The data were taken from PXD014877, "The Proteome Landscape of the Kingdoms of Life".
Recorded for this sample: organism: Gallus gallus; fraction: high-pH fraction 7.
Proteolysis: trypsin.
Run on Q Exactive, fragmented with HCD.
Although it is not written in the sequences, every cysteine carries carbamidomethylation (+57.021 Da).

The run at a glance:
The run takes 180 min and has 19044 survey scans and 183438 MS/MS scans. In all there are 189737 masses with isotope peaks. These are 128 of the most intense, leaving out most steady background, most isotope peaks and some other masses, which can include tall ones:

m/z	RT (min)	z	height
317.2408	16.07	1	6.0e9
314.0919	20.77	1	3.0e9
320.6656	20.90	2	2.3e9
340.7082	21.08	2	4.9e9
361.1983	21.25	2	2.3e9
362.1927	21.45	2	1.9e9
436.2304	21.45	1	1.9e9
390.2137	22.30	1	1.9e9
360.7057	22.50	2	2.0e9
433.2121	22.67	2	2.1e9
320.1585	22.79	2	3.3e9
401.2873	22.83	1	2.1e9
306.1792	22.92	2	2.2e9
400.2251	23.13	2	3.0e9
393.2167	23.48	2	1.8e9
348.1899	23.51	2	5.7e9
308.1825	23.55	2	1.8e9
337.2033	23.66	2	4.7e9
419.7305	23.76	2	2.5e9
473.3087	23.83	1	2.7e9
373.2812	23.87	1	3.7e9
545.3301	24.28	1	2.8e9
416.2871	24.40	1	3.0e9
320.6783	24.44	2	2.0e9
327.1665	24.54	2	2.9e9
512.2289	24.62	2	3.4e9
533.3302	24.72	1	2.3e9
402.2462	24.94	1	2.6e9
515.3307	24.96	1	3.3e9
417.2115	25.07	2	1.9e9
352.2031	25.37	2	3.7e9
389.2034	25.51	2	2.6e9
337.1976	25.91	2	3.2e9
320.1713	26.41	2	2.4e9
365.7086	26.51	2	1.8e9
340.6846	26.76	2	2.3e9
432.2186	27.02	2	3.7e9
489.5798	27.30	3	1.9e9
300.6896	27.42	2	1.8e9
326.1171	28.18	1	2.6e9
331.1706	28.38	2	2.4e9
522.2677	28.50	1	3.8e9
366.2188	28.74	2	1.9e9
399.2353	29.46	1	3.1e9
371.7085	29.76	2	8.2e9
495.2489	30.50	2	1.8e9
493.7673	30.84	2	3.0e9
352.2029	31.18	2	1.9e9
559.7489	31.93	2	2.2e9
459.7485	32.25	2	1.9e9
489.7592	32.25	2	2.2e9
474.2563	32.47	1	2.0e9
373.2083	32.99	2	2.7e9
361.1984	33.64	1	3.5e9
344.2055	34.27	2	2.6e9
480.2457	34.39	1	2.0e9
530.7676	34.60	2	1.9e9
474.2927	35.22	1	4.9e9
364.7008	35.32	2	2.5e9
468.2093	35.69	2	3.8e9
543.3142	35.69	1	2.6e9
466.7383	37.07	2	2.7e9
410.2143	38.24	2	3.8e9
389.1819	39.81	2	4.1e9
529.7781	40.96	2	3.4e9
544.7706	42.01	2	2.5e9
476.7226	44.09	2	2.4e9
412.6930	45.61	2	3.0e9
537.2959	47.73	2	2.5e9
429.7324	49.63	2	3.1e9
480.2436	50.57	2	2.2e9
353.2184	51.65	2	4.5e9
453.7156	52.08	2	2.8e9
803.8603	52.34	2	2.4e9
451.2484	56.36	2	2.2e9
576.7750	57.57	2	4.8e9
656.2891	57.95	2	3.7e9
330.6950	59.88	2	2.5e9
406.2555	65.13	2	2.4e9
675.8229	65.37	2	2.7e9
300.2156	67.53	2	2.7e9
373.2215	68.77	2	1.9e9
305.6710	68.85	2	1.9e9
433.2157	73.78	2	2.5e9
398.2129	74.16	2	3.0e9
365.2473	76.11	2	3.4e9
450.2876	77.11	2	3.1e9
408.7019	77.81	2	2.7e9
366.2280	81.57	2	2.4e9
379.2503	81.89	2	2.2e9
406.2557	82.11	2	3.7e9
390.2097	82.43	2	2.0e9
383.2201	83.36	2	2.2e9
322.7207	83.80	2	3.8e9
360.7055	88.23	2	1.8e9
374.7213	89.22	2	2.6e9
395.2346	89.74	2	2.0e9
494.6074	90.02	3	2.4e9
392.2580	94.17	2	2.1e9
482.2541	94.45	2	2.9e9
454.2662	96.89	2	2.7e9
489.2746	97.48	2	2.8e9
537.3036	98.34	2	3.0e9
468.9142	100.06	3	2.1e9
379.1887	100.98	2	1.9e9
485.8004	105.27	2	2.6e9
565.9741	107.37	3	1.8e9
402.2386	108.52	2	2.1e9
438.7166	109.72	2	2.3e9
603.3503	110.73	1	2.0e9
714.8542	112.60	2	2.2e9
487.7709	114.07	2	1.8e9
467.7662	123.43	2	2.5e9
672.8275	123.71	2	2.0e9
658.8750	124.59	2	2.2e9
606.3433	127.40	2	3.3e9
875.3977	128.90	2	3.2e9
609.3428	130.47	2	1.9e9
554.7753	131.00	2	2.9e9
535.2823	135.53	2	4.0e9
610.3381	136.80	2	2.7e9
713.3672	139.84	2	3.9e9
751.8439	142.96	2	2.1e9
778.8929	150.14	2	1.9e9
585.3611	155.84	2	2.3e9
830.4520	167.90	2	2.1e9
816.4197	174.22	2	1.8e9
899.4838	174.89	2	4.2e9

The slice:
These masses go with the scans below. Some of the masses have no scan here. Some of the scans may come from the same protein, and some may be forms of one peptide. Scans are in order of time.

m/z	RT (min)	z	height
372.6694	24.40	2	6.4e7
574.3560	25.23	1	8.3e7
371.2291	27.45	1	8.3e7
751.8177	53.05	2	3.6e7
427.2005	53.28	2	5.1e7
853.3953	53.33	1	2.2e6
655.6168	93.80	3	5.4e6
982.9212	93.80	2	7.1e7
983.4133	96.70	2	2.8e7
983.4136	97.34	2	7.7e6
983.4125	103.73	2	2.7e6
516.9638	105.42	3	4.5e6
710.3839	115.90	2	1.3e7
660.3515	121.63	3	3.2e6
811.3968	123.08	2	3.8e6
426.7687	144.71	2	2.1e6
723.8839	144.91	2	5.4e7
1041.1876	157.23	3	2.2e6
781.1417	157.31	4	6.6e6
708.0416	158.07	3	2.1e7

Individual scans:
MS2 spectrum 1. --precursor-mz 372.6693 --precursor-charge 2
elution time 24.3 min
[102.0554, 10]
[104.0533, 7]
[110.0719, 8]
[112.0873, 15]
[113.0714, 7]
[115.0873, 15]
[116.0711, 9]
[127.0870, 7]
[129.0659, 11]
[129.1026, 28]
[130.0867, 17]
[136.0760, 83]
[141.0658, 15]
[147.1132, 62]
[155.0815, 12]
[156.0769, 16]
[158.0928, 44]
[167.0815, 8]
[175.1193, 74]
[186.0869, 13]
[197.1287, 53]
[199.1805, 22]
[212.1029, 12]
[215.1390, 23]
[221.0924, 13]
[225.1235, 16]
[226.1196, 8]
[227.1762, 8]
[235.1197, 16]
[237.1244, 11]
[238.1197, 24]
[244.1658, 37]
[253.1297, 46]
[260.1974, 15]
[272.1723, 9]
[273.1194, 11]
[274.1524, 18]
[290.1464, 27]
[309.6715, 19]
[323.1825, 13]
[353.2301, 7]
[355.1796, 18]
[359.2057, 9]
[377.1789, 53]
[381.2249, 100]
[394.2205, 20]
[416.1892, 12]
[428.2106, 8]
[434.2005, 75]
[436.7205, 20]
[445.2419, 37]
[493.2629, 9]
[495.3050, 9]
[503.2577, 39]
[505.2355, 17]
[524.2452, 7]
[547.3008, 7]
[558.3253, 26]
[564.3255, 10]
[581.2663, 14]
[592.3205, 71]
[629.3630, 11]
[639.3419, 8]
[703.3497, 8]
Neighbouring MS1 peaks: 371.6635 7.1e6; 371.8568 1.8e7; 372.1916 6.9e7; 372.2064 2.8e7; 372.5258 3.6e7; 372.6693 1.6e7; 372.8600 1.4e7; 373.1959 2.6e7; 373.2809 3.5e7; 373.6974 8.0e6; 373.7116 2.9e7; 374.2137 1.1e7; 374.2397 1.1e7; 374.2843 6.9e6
Explained peaks: 102.06: Imm-E | 110.07: Imm-H | 136.08: Imm-Y | 156.08: y1 | 221.09: b2 | 235.12: y2-H2O | 253.13: y2 | 524.25: y5 | 581.27: y6
What it could be:
  YGAAEPH, 35%
  something unlisted, 65%

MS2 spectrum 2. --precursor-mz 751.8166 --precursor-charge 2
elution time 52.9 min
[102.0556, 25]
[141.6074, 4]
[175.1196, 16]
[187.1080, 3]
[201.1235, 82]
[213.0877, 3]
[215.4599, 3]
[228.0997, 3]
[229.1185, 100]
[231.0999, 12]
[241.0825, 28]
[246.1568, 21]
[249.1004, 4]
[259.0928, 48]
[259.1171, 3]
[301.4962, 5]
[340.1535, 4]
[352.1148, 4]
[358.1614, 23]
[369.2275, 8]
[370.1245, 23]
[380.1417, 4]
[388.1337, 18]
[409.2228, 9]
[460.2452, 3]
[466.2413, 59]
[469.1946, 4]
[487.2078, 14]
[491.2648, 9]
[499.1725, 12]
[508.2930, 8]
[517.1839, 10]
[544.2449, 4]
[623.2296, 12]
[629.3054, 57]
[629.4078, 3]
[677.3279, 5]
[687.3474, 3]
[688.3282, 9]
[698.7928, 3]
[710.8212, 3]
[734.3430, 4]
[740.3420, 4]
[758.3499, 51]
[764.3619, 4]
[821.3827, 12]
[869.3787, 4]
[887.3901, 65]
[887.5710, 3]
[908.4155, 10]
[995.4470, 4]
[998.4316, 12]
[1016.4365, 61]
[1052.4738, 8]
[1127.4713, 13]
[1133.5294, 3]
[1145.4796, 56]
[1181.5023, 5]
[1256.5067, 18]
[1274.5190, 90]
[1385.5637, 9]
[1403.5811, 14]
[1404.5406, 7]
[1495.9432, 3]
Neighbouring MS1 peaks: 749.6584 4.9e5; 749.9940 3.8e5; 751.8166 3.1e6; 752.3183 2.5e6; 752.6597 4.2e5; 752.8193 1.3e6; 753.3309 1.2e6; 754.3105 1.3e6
Explained peaks: 102.06: Imm-E | 175.12: y1 | 201.12: a2 | 229.12: b2 | 231.10: internal EE-CO | 241.08: internal EE-H2O | 246.16: y2 | 259.09: internal EE | 340.15: b3-H2O | 358.16: b3 | 370.12: internal EEE-H2O | 388.13: internal EEE | 409.22: y3 | 466.24: y4 | 469.19: b4-H2O | 487.21: b4 | 629.31: y5 | 740.34: y6-H2O | 758.35: y6 | 869.38: y7-H2O | 887.39: y7 | 998.43: y8-H2O | 1016.44: y8 | 1127.47: y9-H2O | 1145.48: y9 | 1256.51: y10-H2O | 1274.52: y10 | 1385.56: y11-H2O | 1403.58: y11
What it could be:
  VEEEEEEYGYAR, 99%
Looks chimeric with: ASSIEEAM[+15.9949]PAAEGSSGSGEGTTGR, 3+, precursor 752.33. Ions: 677.33: y7 | 821.38: y9 | 908.42: y10 | 995.45: y11 | 1181.50: y13

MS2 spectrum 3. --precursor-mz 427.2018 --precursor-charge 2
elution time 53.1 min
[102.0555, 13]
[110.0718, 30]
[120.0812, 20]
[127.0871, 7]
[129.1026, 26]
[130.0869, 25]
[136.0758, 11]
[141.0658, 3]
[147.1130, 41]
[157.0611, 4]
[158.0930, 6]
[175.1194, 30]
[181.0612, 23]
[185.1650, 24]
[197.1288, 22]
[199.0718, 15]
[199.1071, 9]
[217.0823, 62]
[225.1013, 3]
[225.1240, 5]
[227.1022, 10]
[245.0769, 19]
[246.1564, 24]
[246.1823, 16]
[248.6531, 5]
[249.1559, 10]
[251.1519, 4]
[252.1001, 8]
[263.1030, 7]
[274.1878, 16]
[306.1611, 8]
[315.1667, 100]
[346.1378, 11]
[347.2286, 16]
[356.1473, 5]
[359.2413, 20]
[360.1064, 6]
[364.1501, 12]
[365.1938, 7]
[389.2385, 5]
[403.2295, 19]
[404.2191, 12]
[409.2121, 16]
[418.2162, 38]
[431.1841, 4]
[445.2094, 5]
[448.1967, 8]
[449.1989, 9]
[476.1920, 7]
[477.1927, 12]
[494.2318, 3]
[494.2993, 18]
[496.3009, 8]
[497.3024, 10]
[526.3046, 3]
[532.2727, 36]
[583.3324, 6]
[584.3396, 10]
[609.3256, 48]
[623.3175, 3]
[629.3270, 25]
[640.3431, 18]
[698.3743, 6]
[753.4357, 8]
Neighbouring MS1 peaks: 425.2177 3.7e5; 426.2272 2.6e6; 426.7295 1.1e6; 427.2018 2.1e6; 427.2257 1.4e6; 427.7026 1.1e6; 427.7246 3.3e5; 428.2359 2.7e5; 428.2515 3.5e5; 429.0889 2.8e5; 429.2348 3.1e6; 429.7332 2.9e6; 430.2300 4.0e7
Explained peaks: 102.06: Imm-E | 120.08: Imm-F | 129.10: y1-H2O | 130.09: y1-NH3 | 147.11: y1 | 217.08: a2 | 245.08: b2 | 246.18: y2 | 346.14: internal DFT-H2O | 347.23: y3 | 360.11: b3 | 364.15: internal DFT | 494.30: y4 | 609.33: y5
What it could be:
  DEDFTVK, 99%

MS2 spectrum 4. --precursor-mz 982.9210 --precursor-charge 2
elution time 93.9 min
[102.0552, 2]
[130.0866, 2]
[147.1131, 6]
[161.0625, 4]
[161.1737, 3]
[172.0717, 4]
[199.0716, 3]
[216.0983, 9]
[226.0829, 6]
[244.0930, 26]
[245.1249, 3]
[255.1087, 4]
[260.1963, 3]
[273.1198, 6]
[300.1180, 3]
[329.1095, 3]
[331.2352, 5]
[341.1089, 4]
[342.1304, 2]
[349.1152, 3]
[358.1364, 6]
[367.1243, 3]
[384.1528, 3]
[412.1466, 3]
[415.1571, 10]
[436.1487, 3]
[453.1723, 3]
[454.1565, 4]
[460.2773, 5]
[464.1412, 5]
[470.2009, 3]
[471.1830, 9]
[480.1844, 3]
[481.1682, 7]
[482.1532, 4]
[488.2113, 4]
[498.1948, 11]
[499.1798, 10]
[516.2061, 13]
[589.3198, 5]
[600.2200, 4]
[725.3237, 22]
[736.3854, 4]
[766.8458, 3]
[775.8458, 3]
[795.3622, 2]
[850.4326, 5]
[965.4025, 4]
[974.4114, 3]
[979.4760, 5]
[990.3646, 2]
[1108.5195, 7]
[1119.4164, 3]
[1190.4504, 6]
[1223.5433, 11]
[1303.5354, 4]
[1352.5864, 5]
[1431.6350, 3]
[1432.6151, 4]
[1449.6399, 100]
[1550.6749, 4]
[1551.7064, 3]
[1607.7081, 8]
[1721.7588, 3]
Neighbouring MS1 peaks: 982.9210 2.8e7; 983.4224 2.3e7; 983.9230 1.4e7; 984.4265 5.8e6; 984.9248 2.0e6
Explained peaks: 102.06: Imm-E | 130.09: y1-NH3 | 147.11: y1 | 172.07: internal NG | 216.10: a2 | 226.08: b2-H2O | 244.09: b2 | 255.11: internal NGT-H2O | 260.20: y2 | 273.12: internal NGT | 331.24: y3 | 341.11: b3-NH3 | 342.13: internal PED | 358.14: b3 | 415.16: b4 | 460.28: y4 | 488.21: a5 | 498.19: b5-H2O | 499.18: b5-NH3 | 516.21: b5 | 589.32: y5 | 600.22: internal PEDEE | 725.32: y12++ | 736.39: y6 | 766.85: y13-H2O++ | 775.85: y13++ | 850.43: y7 | 974.41: precursor-NH3++ | 979.48: y8 | 1108.52: y9 | 1223.54: y10 | 1352.59: y11 | 1431.64: y12-H2O | 1432.62: y12-NH3 | 1449.64: y12 | 1550.67: y13 | 1607.71: y14 | 1721.76: y15
What it could be:
  NENGTPEDEENFEEAIK, 99%

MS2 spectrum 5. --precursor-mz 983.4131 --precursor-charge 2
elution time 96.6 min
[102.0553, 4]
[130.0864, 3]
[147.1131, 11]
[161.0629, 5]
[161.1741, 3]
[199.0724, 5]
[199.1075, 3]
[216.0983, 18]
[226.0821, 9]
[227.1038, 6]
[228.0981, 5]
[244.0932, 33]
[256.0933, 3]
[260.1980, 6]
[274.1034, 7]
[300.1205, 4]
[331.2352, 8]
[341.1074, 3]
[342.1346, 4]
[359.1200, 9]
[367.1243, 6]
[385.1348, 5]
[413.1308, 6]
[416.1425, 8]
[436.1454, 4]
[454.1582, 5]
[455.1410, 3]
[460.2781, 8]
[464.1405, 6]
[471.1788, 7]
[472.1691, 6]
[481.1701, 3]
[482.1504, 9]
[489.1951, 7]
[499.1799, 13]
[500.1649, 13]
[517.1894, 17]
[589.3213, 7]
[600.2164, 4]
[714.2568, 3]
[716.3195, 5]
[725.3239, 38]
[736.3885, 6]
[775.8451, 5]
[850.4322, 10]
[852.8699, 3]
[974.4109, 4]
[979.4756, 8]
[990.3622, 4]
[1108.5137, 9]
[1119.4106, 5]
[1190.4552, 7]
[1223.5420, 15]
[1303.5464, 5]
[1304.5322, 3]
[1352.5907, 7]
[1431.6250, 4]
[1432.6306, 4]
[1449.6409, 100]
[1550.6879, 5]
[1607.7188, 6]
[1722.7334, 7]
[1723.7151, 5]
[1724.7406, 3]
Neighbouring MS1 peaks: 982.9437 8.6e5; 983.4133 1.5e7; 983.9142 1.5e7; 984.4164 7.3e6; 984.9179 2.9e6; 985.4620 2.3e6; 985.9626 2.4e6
Compared with scan 4, this peptide measures about 0.98 Da heavier. The peaks in common include scan 4's y9, y10, y11, y12, y12++, y13, y13++ and y14. Moved by the same mass: scan 4's b3 to 359.12, b4 to 416.14, b5 to 517.19, y15 to 1722.73.
Explained peaks: 102.06: Imm-E | 130.09: y1-NH3 | 147.11: y1 | 199.11: internal TP | 216.10: a2 | 226.08: b2-H2O | 227.10: internal PE | 244.09: b2 | 256.09: internal N[+0.9840]GT-H2O | 260.20: y2 | 274.10: internal N[+0.9840]GT | 331.24: y3 | 341.11: b3-H2O | 359.12: b3 | 416.14: b4 | 460.28: y4 | 489.20: a5 | 499.18: b5-H2O | 500.16: b5-NH3 | 517.19: b5 | 589.32: y5 | 600.22: internal PEDEE | 714.26: internal PEDEEN | 716.32: y12-H2O++ | 725.32: y12++ | 736.39: y6 | 775.85: y13++ | 850.43: y7 | 852.87: y15-H2O++ | 974.41: precursor-H2O++ | 979.48: y8 | 1108.51: y9 | 1223.54: y10 | 1352.59: y11 | 1431.63: y12-H2O | 1432.63: y12-H2O M+1 | 1449.64: y12 | 1550.69: y13 | 1607.72: y14 | 1722.73: y15
What it could be:
  NEN[+0.9840]GTPEDEENFEEAIK, 99%

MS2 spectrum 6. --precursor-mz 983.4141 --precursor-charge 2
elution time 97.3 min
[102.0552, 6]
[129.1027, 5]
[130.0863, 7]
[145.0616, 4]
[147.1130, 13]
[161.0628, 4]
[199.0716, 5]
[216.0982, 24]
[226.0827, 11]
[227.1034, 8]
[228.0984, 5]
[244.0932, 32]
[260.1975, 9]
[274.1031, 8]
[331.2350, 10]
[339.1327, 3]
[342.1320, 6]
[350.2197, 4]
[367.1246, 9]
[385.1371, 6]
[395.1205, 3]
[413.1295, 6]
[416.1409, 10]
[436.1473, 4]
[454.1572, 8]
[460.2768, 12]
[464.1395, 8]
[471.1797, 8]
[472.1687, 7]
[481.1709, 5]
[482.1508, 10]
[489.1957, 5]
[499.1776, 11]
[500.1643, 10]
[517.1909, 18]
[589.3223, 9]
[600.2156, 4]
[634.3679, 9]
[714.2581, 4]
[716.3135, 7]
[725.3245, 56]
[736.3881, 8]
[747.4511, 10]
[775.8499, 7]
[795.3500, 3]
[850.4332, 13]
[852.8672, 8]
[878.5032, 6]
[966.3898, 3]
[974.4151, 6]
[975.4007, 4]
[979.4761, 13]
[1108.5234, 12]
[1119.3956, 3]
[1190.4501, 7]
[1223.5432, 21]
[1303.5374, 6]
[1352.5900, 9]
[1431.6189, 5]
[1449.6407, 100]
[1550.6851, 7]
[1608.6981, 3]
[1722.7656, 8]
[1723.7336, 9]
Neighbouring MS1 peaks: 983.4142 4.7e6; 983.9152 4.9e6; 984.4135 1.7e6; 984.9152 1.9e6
Same precursor as scan 5. Shared peaks include that scan's y8, y9, y10, y11, y12, y12++, y13 and y13++.
Explained peaks: 102.06: Imm-E | 129.10: y1-H2O | 130.09: y1-NH3 | 147.11: y1 | 216.10: a2 | 226.08: b2-H2O | 227.10: internal PE | 244.09: b2 | 260.20: y2 | 274.10: internal N[+0.9840]GT | 331.24: y3 | 342.13: internal PED | 416.14: b4 | 460.28: y4 | 489.20: a5 | 499.18: b5-H2O | 500.16: b5-NH3 | 517.19: b5 | 589.32: y5 | 600.22: internal PEDEE | 714.26: internal PEDEEN | 716.31: y12-H2O++ | 725.32: y12++ | 736.39: y6 | 775.85: y13++ | 795.35: y14-H2O++ | 850.43: y7 | 852.87: y15-H2O++ | 974.42: precursor-H2O++ | 979.48: y8 | 1108.52: y9 | 1223.54: y10 | 1352.59: y11 | 1431.62: y12-H2O | 1449.64: y12 | 1550.69: y13
What it could be:
  NEN[+0.9840]GTPEDEENFEEAIK, 90%

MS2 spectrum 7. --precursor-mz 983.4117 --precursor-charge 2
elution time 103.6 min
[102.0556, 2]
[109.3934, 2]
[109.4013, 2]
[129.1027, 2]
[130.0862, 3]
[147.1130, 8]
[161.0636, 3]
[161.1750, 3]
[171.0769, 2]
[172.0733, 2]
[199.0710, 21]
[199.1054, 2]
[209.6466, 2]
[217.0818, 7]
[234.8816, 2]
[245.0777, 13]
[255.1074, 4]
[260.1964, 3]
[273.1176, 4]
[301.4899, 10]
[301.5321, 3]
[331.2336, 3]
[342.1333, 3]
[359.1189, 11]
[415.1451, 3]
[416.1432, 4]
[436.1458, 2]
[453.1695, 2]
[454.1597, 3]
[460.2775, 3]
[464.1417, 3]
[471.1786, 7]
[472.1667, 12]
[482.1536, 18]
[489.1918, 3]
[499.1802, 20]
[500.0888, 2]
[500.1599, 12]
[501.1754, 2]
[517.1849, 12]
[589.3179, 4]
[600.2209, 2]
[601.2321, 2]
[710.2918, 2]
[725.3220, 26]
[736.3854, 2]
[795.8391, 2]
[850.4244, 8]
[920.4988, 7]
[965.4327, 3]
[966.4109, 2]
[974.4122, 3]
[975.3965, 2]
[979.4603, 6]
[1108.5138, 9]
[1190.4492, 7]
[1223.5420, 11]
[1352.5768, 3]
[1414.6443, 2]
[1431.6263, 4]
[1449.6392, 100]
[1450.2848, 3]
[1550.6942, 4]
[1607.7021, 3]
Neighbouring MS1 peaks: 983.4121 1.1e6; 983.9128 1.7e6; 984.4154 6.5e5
Same precursor as scan 5, but 7 min later. A modification may sit on another residue here, which would move the fragments between the two sites. Recurring here: scan 5's y8, y9, y10, y11, y12, y12++, y13 and y14.
Explained peaks: 102.06: Imm-E | 129.10: y1-H2O | 130.09: y1-NH3 | 147.11: y1 | 172.07: internal NG | 199.11: internal TP | 217.08: a2 | 245.08: b2 | 255.11: internal NGT-H2O | 260.20: y2 | 273.12: internal NGT | 331.23: y3 | 359.12: b3 | 416.14: b4 | 460.28: y4 | 489.19: a5 | 499.18: b5-H2O | 500.16: b5-NH3 | 517.18: b5 | 589.32: y5 | 725.32: y12++ | 736.39: y6 | 795.84: y14-NH3++ | 850.42: y7 | 974.41: precursor-H2O++ | 979.46: y8 | 1108.51: y9 | 1223.54: y10 | 1352.58: y11 | 1431.63: y12-H2O | 1449.64: y12 | 1550.69: y13 | 1607.70: y14
What it could be:
  N[+0.9840]ENGTPEDEENFEEAIK, 85%
  NEN[+0.9840]GTPEDEENFEEAIK, 10%
The peaks do not settle the modification site.

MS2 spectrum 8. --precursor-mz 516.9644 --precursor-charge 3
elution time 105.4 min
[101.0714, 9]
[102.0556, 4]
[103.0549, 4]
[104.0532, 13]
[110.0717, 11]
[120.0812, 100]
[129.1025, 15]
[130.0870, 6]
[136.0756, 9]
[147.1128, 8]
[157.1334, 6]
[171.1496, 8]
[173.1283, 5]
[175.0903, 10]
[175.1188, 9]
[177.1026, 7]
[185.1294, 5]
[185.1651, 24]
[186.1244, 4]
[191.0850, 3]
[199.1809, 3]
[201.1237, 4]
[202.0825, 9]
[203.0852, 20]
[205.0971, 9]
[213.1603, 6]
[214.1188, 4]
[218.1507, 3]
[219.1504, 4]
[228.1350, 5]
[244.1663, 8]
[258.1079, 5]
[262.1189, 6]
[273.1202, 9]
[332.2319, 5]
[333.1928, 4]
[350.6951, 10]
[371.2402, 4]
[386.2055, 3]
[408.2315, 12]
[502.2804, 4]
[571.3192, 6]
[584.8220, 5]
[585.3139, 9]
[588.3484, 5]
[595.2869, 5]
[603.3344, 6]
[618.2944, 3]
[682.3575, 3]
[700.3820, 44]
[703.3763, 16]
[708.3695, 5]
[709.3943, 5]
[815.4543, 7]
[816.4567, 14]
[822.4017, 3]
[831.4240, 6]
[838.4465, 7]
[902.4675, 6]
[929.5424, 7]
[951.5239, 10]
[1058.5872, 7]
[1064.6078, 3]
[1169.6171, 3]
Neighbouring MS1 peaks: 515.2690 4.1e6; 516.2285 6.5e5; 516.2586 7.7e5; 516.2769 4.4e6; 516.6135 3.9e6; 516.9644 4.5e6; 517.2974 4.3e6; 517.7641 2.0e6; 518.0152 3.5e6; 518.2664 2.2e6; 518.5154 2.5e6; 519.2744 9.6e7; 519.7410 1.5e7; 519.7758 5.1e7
Explained peaks: 102.06: Imm-E | 110.07: Imm-H | 129.10: y1-H2O | 130.09: y1-NH3 | 147.11: y1 | 185.17: a2 | 213.16: b2 | 244.17: y2 | 408.23: y11+++ | 603.33: y11-NH3++ | 709.39: y6 | 838.45: y7 | 951.52: y8 | 1064.61: y9
What it could be:
  VLNSAILETHNLPK, 90%

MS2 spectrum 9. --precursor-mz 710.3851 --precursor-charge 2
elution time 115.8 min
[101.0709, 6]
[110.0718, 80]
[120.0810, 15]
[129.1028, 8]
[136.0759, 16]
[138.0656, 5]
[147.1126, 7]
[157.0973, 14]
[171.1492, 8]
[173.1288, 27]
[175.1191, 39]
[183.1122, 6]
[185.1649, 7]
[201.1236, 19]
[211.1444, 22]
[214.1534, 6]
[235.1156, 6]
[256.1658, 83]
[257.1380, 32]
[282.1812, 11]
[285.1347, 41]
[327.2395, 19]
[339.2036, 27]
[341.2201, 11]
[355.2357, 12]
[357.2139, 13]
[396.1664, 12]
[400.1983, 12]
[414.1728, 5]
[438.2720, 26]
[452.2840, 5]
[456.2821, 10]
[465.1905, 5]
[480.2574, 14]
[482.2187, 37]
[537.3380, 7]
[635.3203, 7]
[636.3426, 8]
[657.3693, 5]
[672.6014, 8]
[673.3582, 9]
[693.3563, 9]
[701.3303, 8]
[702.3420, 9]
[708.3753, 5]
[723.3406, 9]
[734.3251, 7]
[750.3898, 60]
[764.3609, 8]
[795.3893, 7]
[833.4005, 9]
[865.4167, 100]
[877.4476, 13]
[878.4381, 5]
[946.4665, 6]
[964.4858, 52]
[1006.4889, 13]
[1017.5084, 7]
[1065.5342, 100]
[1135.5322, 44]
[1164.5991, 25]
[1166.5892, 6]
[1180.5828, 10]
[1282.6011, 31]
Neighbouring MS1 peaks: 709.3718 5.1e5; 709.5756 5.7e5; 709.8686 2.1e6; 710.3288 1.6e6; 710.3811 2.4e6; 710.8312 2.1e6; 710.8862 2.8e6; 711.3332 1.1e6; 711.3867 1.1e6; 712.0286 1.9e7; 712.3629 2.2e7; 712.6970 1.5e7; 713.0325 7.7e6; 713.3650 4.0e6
Explained peaks: 120.08: Imm-F | 129.10: a2 | 157.10: b2 | 173.13: internal VT-CO | 175.12: y1 | 183.11: internal VT-H2O | 201.12: internal VT | 256.17: b3 | 327.24: a4 | 355.24: b4 | 357.21: internal GVVT | 438.27: b5-H2O | 456.28: b5 | 480.26: y4 | 537.34: b6-H2O | 636.34: y6 | 750.39: y8 | 865.42: y9 | 946.47: y10-H2O | 964.49: y10 | 1065.53: y11 | 1164.60: y12
What it could be:
  VGVVTVDGGGVSFAR, 99%
Looks chimeric with: HFEELETIMDR, 2+, precursor 710.33. Ions: 285.13: b2 | 635.32: y5 | 764.36: y6 | 877.45: y7 | 1006.49: y8 | 1135.53: y9 | 1282.60: y10

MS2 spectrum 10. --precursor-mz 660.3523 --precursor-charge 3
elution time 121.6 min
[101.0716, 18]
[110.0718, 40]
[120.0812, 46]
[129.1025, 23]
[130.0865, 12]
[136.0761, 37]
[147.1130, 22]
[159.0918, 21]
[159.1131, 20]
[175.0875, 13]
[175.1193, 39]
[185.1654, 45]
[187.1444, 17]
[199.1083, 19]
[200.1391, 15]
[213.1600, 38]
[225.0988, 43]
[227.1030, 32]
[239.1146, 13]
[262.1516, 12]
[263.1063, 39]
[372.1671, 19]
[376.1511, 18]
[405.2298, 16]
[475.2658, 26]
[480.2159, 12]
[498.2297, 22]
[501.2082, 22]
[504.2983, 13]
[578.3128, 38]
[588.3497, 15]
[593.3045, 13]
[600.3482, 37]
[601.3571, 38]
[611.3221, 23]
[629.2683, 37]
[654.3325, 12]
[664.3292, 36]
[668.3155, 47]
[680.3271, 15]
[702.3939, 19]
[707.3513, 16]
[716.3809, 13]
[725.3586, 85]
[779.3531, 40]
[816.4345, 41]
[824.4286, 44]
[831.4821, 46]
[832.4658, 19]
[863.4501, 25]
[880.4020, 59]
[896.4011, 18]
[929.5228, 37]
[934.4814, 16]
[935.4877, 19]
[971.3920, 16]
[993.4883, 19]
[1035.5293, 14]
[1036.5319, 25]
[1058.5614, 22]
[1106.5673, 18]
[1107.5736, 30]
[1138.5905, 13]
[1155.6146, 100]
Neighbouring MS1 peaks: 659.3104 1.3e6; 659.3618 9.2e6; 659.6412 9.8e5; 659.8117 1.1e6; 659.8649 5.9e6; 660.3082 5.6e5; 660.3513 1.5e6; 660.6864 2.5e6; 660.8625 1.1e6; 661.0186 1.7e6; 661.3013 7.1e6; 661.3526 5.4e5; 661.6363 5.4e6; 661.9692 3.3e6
Explained peaks: 110.07: Imm-H | 175.12: y1 | 239.11: b2 | 262.15: y2 | 475.27: y4 | 480.22: b5-H2O | 498.23: b5 | 578.31: y10++ | 588.35: y5 | 593.30: b6-H2O | 611.32: b6 | 702.39: y6 | 707.35: b7-H2O | 725.36: b7 | 816.43: y7 | 824.43: b8 | 929.52: y8 | 1058.56: y9 | 1138.59: y10-NH3 | 1155.61: y10
What it could be:
  HTATSLNVPELNNINVSR, 90%

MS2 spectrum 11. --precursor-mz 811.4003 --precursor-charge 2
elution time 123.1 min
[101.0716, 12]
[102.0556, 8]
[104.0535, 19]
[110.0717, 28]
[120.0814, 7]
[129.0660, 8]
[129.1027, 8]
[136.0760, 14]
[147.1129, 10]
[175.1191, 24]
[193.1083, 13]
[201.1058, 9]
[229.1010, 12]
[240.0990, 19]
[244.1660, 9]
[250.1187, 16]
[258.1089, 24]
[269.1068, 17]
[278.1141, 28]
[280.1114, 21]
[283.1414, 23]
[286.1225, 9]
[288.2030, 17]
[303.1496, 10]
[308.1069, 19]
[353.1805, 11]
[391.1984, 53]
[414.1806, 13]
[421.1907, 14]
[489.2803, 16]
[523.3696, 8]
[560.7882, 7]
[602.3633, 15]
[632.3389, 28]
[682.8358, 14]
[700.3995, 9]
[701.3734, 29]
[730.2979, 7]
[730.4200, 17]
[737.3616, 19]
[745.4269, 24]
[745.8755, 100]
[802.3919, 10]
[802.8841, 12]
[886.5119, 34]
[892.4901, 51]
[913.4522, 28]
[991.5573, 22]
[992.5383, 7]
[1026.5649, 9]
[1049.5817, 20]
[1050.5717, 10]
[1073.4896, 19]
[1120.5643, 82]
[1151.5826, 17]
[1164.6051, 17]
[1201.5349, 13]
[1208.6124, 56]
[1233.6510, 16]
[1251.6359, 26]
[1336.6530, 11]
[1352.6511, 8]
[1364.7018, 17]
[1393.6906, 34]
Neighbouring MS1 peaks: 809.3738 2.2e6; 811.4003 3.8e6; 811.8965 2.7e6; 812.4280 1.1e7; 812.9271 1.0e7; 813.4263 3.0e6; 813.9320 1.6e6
Explained peaks: 101.07: Imm-Q | 102.06: Imm-E | 104.05: Imm-M | 120.08: Imm-F | 175.12: y1 | 201.11: a2 | 229.10: b2 | 283.14: internal PGQ | 286.12: b3 | 288.20: y2 | 414.18: b4 | 632.34: y5 | 730.30: b7 | 737.36: y13-NH3++ | 745.43: y6 | 745.88: y13++ | 802.39: precursor-H2O++ | 802.88: precursor-NH3++ | 892.49: y7 | 991.56: y8 | 1151.58: y9 | 1208.61: y10 | 1393.69: y12
What it could be:
  MPGQGCVFLSQEIR, 90%

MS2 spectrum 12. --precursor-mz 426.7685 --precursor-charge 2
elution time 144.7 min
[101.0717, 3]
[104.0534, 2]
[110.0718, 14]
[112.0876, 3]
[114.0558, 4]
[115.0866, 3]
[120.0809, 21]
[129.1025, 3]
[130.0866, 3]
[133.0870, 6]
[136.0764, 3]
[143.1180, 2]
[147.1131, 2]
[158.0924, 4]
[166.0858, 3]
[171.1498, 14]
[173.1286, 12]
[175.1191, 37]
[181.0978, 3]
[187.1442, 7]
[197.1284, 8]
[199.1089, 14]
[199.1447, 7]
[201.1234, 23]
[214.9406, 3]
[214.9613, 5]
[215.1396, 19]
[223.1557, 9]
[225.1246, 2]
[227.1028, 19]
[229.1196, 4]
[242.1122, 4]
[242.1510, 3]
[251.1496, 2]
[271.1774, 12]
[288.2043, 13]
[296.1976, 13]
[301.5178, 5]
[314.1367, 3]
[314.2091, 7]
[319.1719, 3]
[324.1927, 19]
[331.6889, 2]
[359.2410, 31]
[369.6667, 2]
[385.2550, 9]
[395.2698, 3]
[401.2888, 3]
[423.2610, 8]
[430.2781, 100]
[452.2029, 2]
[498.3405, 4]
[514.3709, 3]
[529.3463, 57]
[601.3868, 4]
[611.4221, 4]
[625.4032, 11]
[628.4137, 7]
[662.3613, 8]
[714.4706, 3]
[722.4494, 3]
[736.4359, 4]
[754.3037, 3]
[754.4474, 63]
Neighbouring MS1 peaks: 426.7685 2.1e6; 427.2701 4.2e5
Explained peaks: 101.07: Imm-Q | 112.09: Imm-R-NH3 | 158.09: y1-NH3 | 171.15: internal VV-CO | 175.12: y1 | 197.13: a2 | 199.14: internal VV | 225.12: b2 | 242.15: internal VAA | 271.18: y2-NH3 | 288.20: y2 | 296.20: a3 | 324.19: b3 | 359.24: y3 | 423.26: b4 | 430.28: y4 | 529.35: y5 | 628.41: y6
What it could be:
  [-17.0265]-QLVVAALR, 95%

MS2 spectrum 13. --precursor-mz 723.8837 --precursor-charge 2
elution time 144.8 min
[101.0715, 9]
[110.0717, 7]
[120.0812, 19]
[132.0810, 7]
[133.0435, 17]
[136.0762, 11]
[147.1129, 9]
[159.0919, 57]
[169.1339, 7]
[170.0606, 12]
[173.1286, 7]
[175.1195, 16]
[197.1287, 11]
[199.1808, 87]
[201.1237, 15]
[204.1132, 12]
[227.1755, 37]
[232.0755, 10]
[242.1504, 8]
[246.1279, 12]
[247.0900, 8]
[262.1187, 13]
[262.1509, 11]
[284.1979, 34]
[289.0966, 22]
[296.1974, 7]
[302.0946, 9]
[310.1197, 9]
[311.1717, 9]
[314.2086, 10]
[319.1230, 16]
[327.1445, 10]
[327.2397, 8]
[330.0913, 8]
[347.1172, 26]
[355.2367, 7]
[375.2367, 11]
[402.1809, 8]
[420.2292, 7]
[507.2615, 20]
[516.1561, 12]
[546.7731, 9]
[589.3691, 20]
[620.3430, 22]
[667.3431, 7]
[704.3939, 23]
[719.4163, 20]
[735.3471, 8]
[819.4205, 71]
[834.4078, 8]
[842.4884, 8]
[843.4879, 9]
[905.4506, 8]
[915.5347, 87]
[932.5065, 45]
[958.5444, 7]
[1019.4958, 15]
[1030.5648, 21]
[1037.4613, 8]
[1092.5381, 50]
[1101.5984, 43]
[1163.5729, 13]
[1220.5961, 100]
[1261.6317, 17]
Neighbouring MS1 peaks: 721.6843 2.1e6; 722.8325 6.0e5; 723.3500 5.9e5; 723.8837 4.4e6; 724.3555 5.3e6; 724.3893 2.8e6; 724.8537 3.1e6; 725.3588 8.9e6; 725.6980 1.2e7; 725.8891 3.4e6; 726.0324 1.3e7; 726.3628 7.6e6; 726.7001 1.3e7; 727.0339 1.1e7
Explained peaks: 133.04: Imm-C(cam) | 173.13: internal LS-CO | 175.12: y1 | 199.18: a2 | 201.12: internal LS | 227.18: b2 | 232.08: internal AC | 242.15: internal LGA | 262.15: y2 | 284.20: b3 | 289.10: internal GAC | 296.20: internal ILS-H2O | 314.21: internal ILS | 327.24: a4 | 355.24: b4 | 375.24: y3 | 402.18: internal LGAC | 546.77: y9++ | 589.37: y5 | 667.34: y12++ | 704.39: y6 | 819.42: y7 | 932.51: y8 | 1092.54: y9 | 1163.57: y10 | 1220.60: y11
What it could be:
  LLGACIDDTILSR, 99%

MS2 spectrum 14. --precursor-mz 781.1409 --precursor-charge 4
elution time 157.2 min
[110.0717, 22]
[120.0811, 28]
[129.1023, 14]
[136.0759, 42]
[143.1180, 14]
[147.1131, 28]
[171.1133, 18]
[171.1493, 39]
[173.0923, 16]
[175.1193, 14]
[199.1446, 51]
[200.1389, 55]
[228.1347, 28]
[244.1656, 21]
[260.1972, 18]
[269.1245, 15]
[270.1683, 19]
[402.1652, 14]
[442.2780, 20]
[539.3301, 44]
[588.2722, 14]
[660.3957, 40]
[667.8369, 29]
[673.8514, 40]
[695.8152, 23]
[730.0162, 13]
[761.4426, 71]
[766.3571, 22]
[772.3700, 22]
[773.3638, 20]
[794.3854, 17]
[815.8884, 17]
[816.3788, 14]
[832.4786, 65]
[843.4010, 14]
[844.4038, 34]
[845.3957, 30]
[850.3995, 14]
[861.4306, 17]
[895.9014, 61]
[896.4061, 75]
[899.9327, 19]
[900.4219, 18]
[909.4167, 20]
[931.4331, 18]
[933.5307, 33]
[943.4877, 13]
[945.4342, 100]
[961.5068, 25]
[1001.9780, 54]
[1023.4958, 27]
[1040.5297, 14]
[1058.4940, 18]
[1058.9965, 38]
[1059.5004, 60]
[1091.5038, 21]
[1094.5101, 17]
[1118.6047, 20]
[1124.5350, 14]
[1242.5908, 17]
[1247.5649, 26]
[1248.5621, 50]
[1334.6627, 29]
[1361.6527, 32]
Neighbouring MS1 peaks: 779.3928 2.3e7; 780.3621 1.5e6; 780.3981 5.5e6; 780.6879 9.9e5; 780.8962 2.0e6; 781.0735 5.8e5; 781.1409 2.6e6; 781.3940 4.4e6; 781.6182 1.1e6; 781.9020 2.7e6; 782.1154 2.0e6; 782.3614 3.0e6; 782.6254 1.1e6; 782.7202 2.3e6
Explained peaks: 110.07: Imm-H | 129.10: y1-H2O | 147.11: y1 | 260.20: y2 | 660.40: y6 | 730.02: b20+++ | 761.44: y7 | 766.36: b14++ | 815.89: b15++ | 832.48: y8 | 895.90: b16++ | 896.41: b16++ M+1 | 933.53: y9 | 945.43: b17++ | 1001.98: b18++ | 1059.00: b19++ | 1059.50: b19++ M+1 | 1094.51: b20++ | 1118.60: y11
What it could be:
  LWGDHGQEALESAHVCVINATATGTEILK as its M+1 isotope, 90%

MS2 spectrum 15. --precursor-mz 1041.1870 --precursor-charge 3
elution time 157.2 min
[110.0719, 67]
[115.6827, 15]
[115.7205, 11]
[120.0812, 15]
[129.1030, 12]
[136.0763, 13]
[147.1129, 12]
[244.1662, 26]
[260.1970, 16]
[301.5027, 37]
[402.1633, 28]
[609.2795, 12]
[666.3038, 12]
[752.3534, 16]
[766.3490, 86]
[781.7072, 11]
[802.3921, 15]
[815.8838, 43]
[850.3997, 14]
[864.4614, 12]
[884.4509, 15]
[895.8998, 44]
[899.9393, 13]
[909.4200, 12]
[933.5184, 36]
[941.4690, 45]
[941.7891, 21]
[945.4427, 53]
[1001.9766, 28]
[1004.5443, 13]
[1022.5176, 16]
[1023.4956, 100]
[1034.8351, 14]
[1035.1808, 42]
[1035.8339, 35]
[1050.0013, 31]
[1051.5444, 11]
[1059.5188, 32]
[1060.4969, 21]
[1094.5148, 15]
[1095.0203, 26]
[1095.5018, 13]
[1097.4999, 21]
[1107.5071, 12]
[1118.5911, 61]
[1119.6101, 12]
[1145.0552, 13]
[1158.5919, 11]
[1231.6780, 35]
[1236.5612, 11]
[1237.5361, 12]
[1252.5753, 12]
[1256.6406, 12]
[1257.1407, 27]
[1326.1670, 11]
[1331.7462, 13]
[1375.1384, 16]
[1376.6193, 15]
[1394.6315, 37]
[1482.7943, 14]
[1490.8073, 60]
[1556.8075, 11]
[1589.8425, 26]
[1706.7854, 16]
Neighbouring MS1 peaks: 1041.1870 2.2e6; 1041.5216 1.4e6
Explained peaks: 110.07: Imm-H | 129.10: y1-H2O | 147.11: y1 | 260.20: y2 | 609.28: b5 | 666.30: b6 | 766.35: b14++ | 815.88: b15++ | 895.90: b16++ | 933.52: y9 | 945.44: b17++ | 1001.98: b18++ | 1004.54: y10 | 1034.84: precursor-H2O+++ | 1035.18: precursor-NH3+++ | 1050.00: b19-H2O++ | 1094.51: b20++ | 1095.02: b20++ M+1 | 1107.51: b10 | 1118.59: y11 | 1145.06: b21++ | 1231.68: y12 | 1236.56: b11 | 1256.64: y24++ | 1257.14: y24++ M+1 | 1376.62: b13-H2O | 1394.63: b13 | 1490.81: y14 | 1589.84: y15
What it could be:
  LWGDHGQEALESAHVCVINATATGTEILK as its M+1 isotope, 99%

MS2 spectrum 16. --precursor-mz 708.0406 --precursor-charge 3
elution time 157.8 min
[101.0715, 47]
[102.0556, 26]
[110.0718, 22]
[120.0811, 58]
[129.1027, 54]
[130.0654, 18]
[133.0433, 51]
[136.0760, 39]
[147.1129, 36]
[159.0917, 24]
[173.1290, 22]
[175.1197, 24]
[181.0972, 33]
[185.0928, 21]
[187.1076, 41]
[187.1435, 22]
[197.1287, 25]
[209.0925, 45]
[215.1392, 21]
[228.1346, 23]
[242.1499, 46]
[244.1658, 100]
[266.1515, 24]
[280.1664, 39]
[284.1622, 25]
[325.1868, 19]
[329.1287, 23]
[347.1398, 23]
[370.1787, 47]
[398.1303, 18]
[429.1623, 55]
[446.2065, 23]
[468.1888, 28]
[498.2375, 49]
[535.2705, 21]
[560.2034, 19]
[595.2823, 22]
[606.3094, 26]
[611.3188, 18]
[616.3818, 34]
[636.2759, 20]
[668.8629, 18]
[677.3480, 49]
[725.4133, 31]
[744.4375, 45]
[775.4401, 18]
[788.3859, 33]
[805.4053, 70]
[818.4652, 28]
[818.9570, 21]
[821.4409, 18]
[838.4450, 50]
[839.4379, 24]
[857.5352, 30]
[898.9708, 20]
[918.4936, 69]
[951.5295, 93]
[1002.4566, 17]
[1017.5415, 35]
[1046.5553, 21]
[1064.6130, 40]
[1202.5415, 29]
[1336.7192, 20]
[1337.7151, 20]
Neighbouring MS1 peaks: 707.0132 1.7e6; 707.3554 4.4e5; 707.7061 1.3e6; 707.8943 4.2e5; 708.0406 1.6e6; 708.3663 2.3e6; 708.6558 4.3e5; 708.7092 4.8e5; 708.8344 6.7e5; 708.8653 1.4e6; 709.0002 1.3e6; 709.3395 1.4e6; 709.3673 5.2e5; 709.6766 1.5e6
Explained peaks: 102.06: a1 | 110.07: Imm-H | 129.10: y1-H2O | 133.04: Imm-C(cam) | 147.11: y1 | 209.09: b2-H2O | 244.17: y2 | 325.19: internal NLP | 329.13: internal VCS-H2O | 347.14: internal VCS | 446.21: internal VCSV | 468.19: b4-H2O | 668.86: y12++ | 725.41: y13++ | 818.47: y15++ | 838.45: y7 | 951.53: y8 | 1064.61: y9 | 1336.72: y12 | 1337.72: y12 M+1
What it could be:
  EPVCSVLNSAILETHNLPK as its M+1 isotope, 90%

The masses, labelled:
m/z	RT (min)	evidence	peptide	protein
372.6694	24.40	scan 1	YGAAEPH (only a guess)	NAE1 (or a close relative), if the peptide is right
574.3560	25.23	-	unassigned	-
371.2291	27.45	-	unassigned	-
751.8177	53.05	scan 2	VEEEEEEYGYAR	MRPL10
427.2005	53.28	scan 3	DEDFTVK	SEC23IP
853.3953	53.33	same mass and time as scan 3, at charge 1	DEDFTVK	SEC23IP
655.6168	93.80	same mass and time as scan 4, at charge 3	NENGTPEDEENFEEAIK	NAE1
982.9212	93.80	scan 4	NENGTPEDEENFEEAIK	NAE1
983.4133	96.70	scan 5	NEN[+0.9840]GTPEDEENFEEAIK	NAE1
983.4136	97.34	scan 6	NEN[+0.9840]GTPEDEENFEEAIK	NAE1
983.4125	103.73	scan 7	N[+0.9840]ENGTPEDEENFEEAIK (site uncertain)	NAE1
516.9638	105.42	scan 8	VLNSAILETHNLPK	RAN binding protein 9 (A0A8V0Y811)
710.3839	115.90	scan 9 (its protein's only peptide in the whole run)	VGVVTVDGGGVSFAR	MT-ND6 (rests on one peptide)
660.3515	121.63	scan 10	HTATSLNVPELNNINVSR	RAN binding protein 9 (A0A8V0Y811)
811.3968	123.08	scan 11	MPGQGCVFLSQEIR	HTD2
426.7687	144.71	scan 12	[-17.0265]-QLVVAALR	HTD2
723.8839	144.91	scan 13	LLGACIDDTILSR	MRPL10
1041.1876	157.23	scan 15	LWGDHGQEALESAHVCVINATATGTEILK as its M+1 isotope	NAE1
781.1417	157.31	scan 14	LWGDHGQEALESAHVCVINATATGTEILK as its M+1 isotope	NAE1
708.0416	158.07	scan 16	EPVCSVLNSAILETHNLPK as its M+1 isotope	RAN binding protein 9 (A0A8V0Y811)

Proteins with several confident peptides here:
- Scans 2 and 13: 2 peptides of Large ribosomal subunit protein uL10m (MRPL10, A0A8V0ZP71). These scans cover residues 66-77 and 173-185 of its 357 residues.
- Scans 4, 5, 6, 7, 14 and 15: 2 peptides of NEDD8-activating enzyme E1 regulatory subunit (NAE1, Q5ZIE6). These scans cover residues 20-48 and 255-271 of its 535 residues. Scan 1 may belong here too.
- Scans 8, 10 and 16: 3 peptides of RAN binding protein 9 (A0A8V0Y811). These scans cover residues 273-290 and 400-418 of its 454 residues.
- Scans 11 and 12: 2 peptides of Ribonuclease P/MRP subunit p14 (HTD2, A0A8V0ZFV6). These scans cover residues 45-52 and 234-247 of its 302 residues.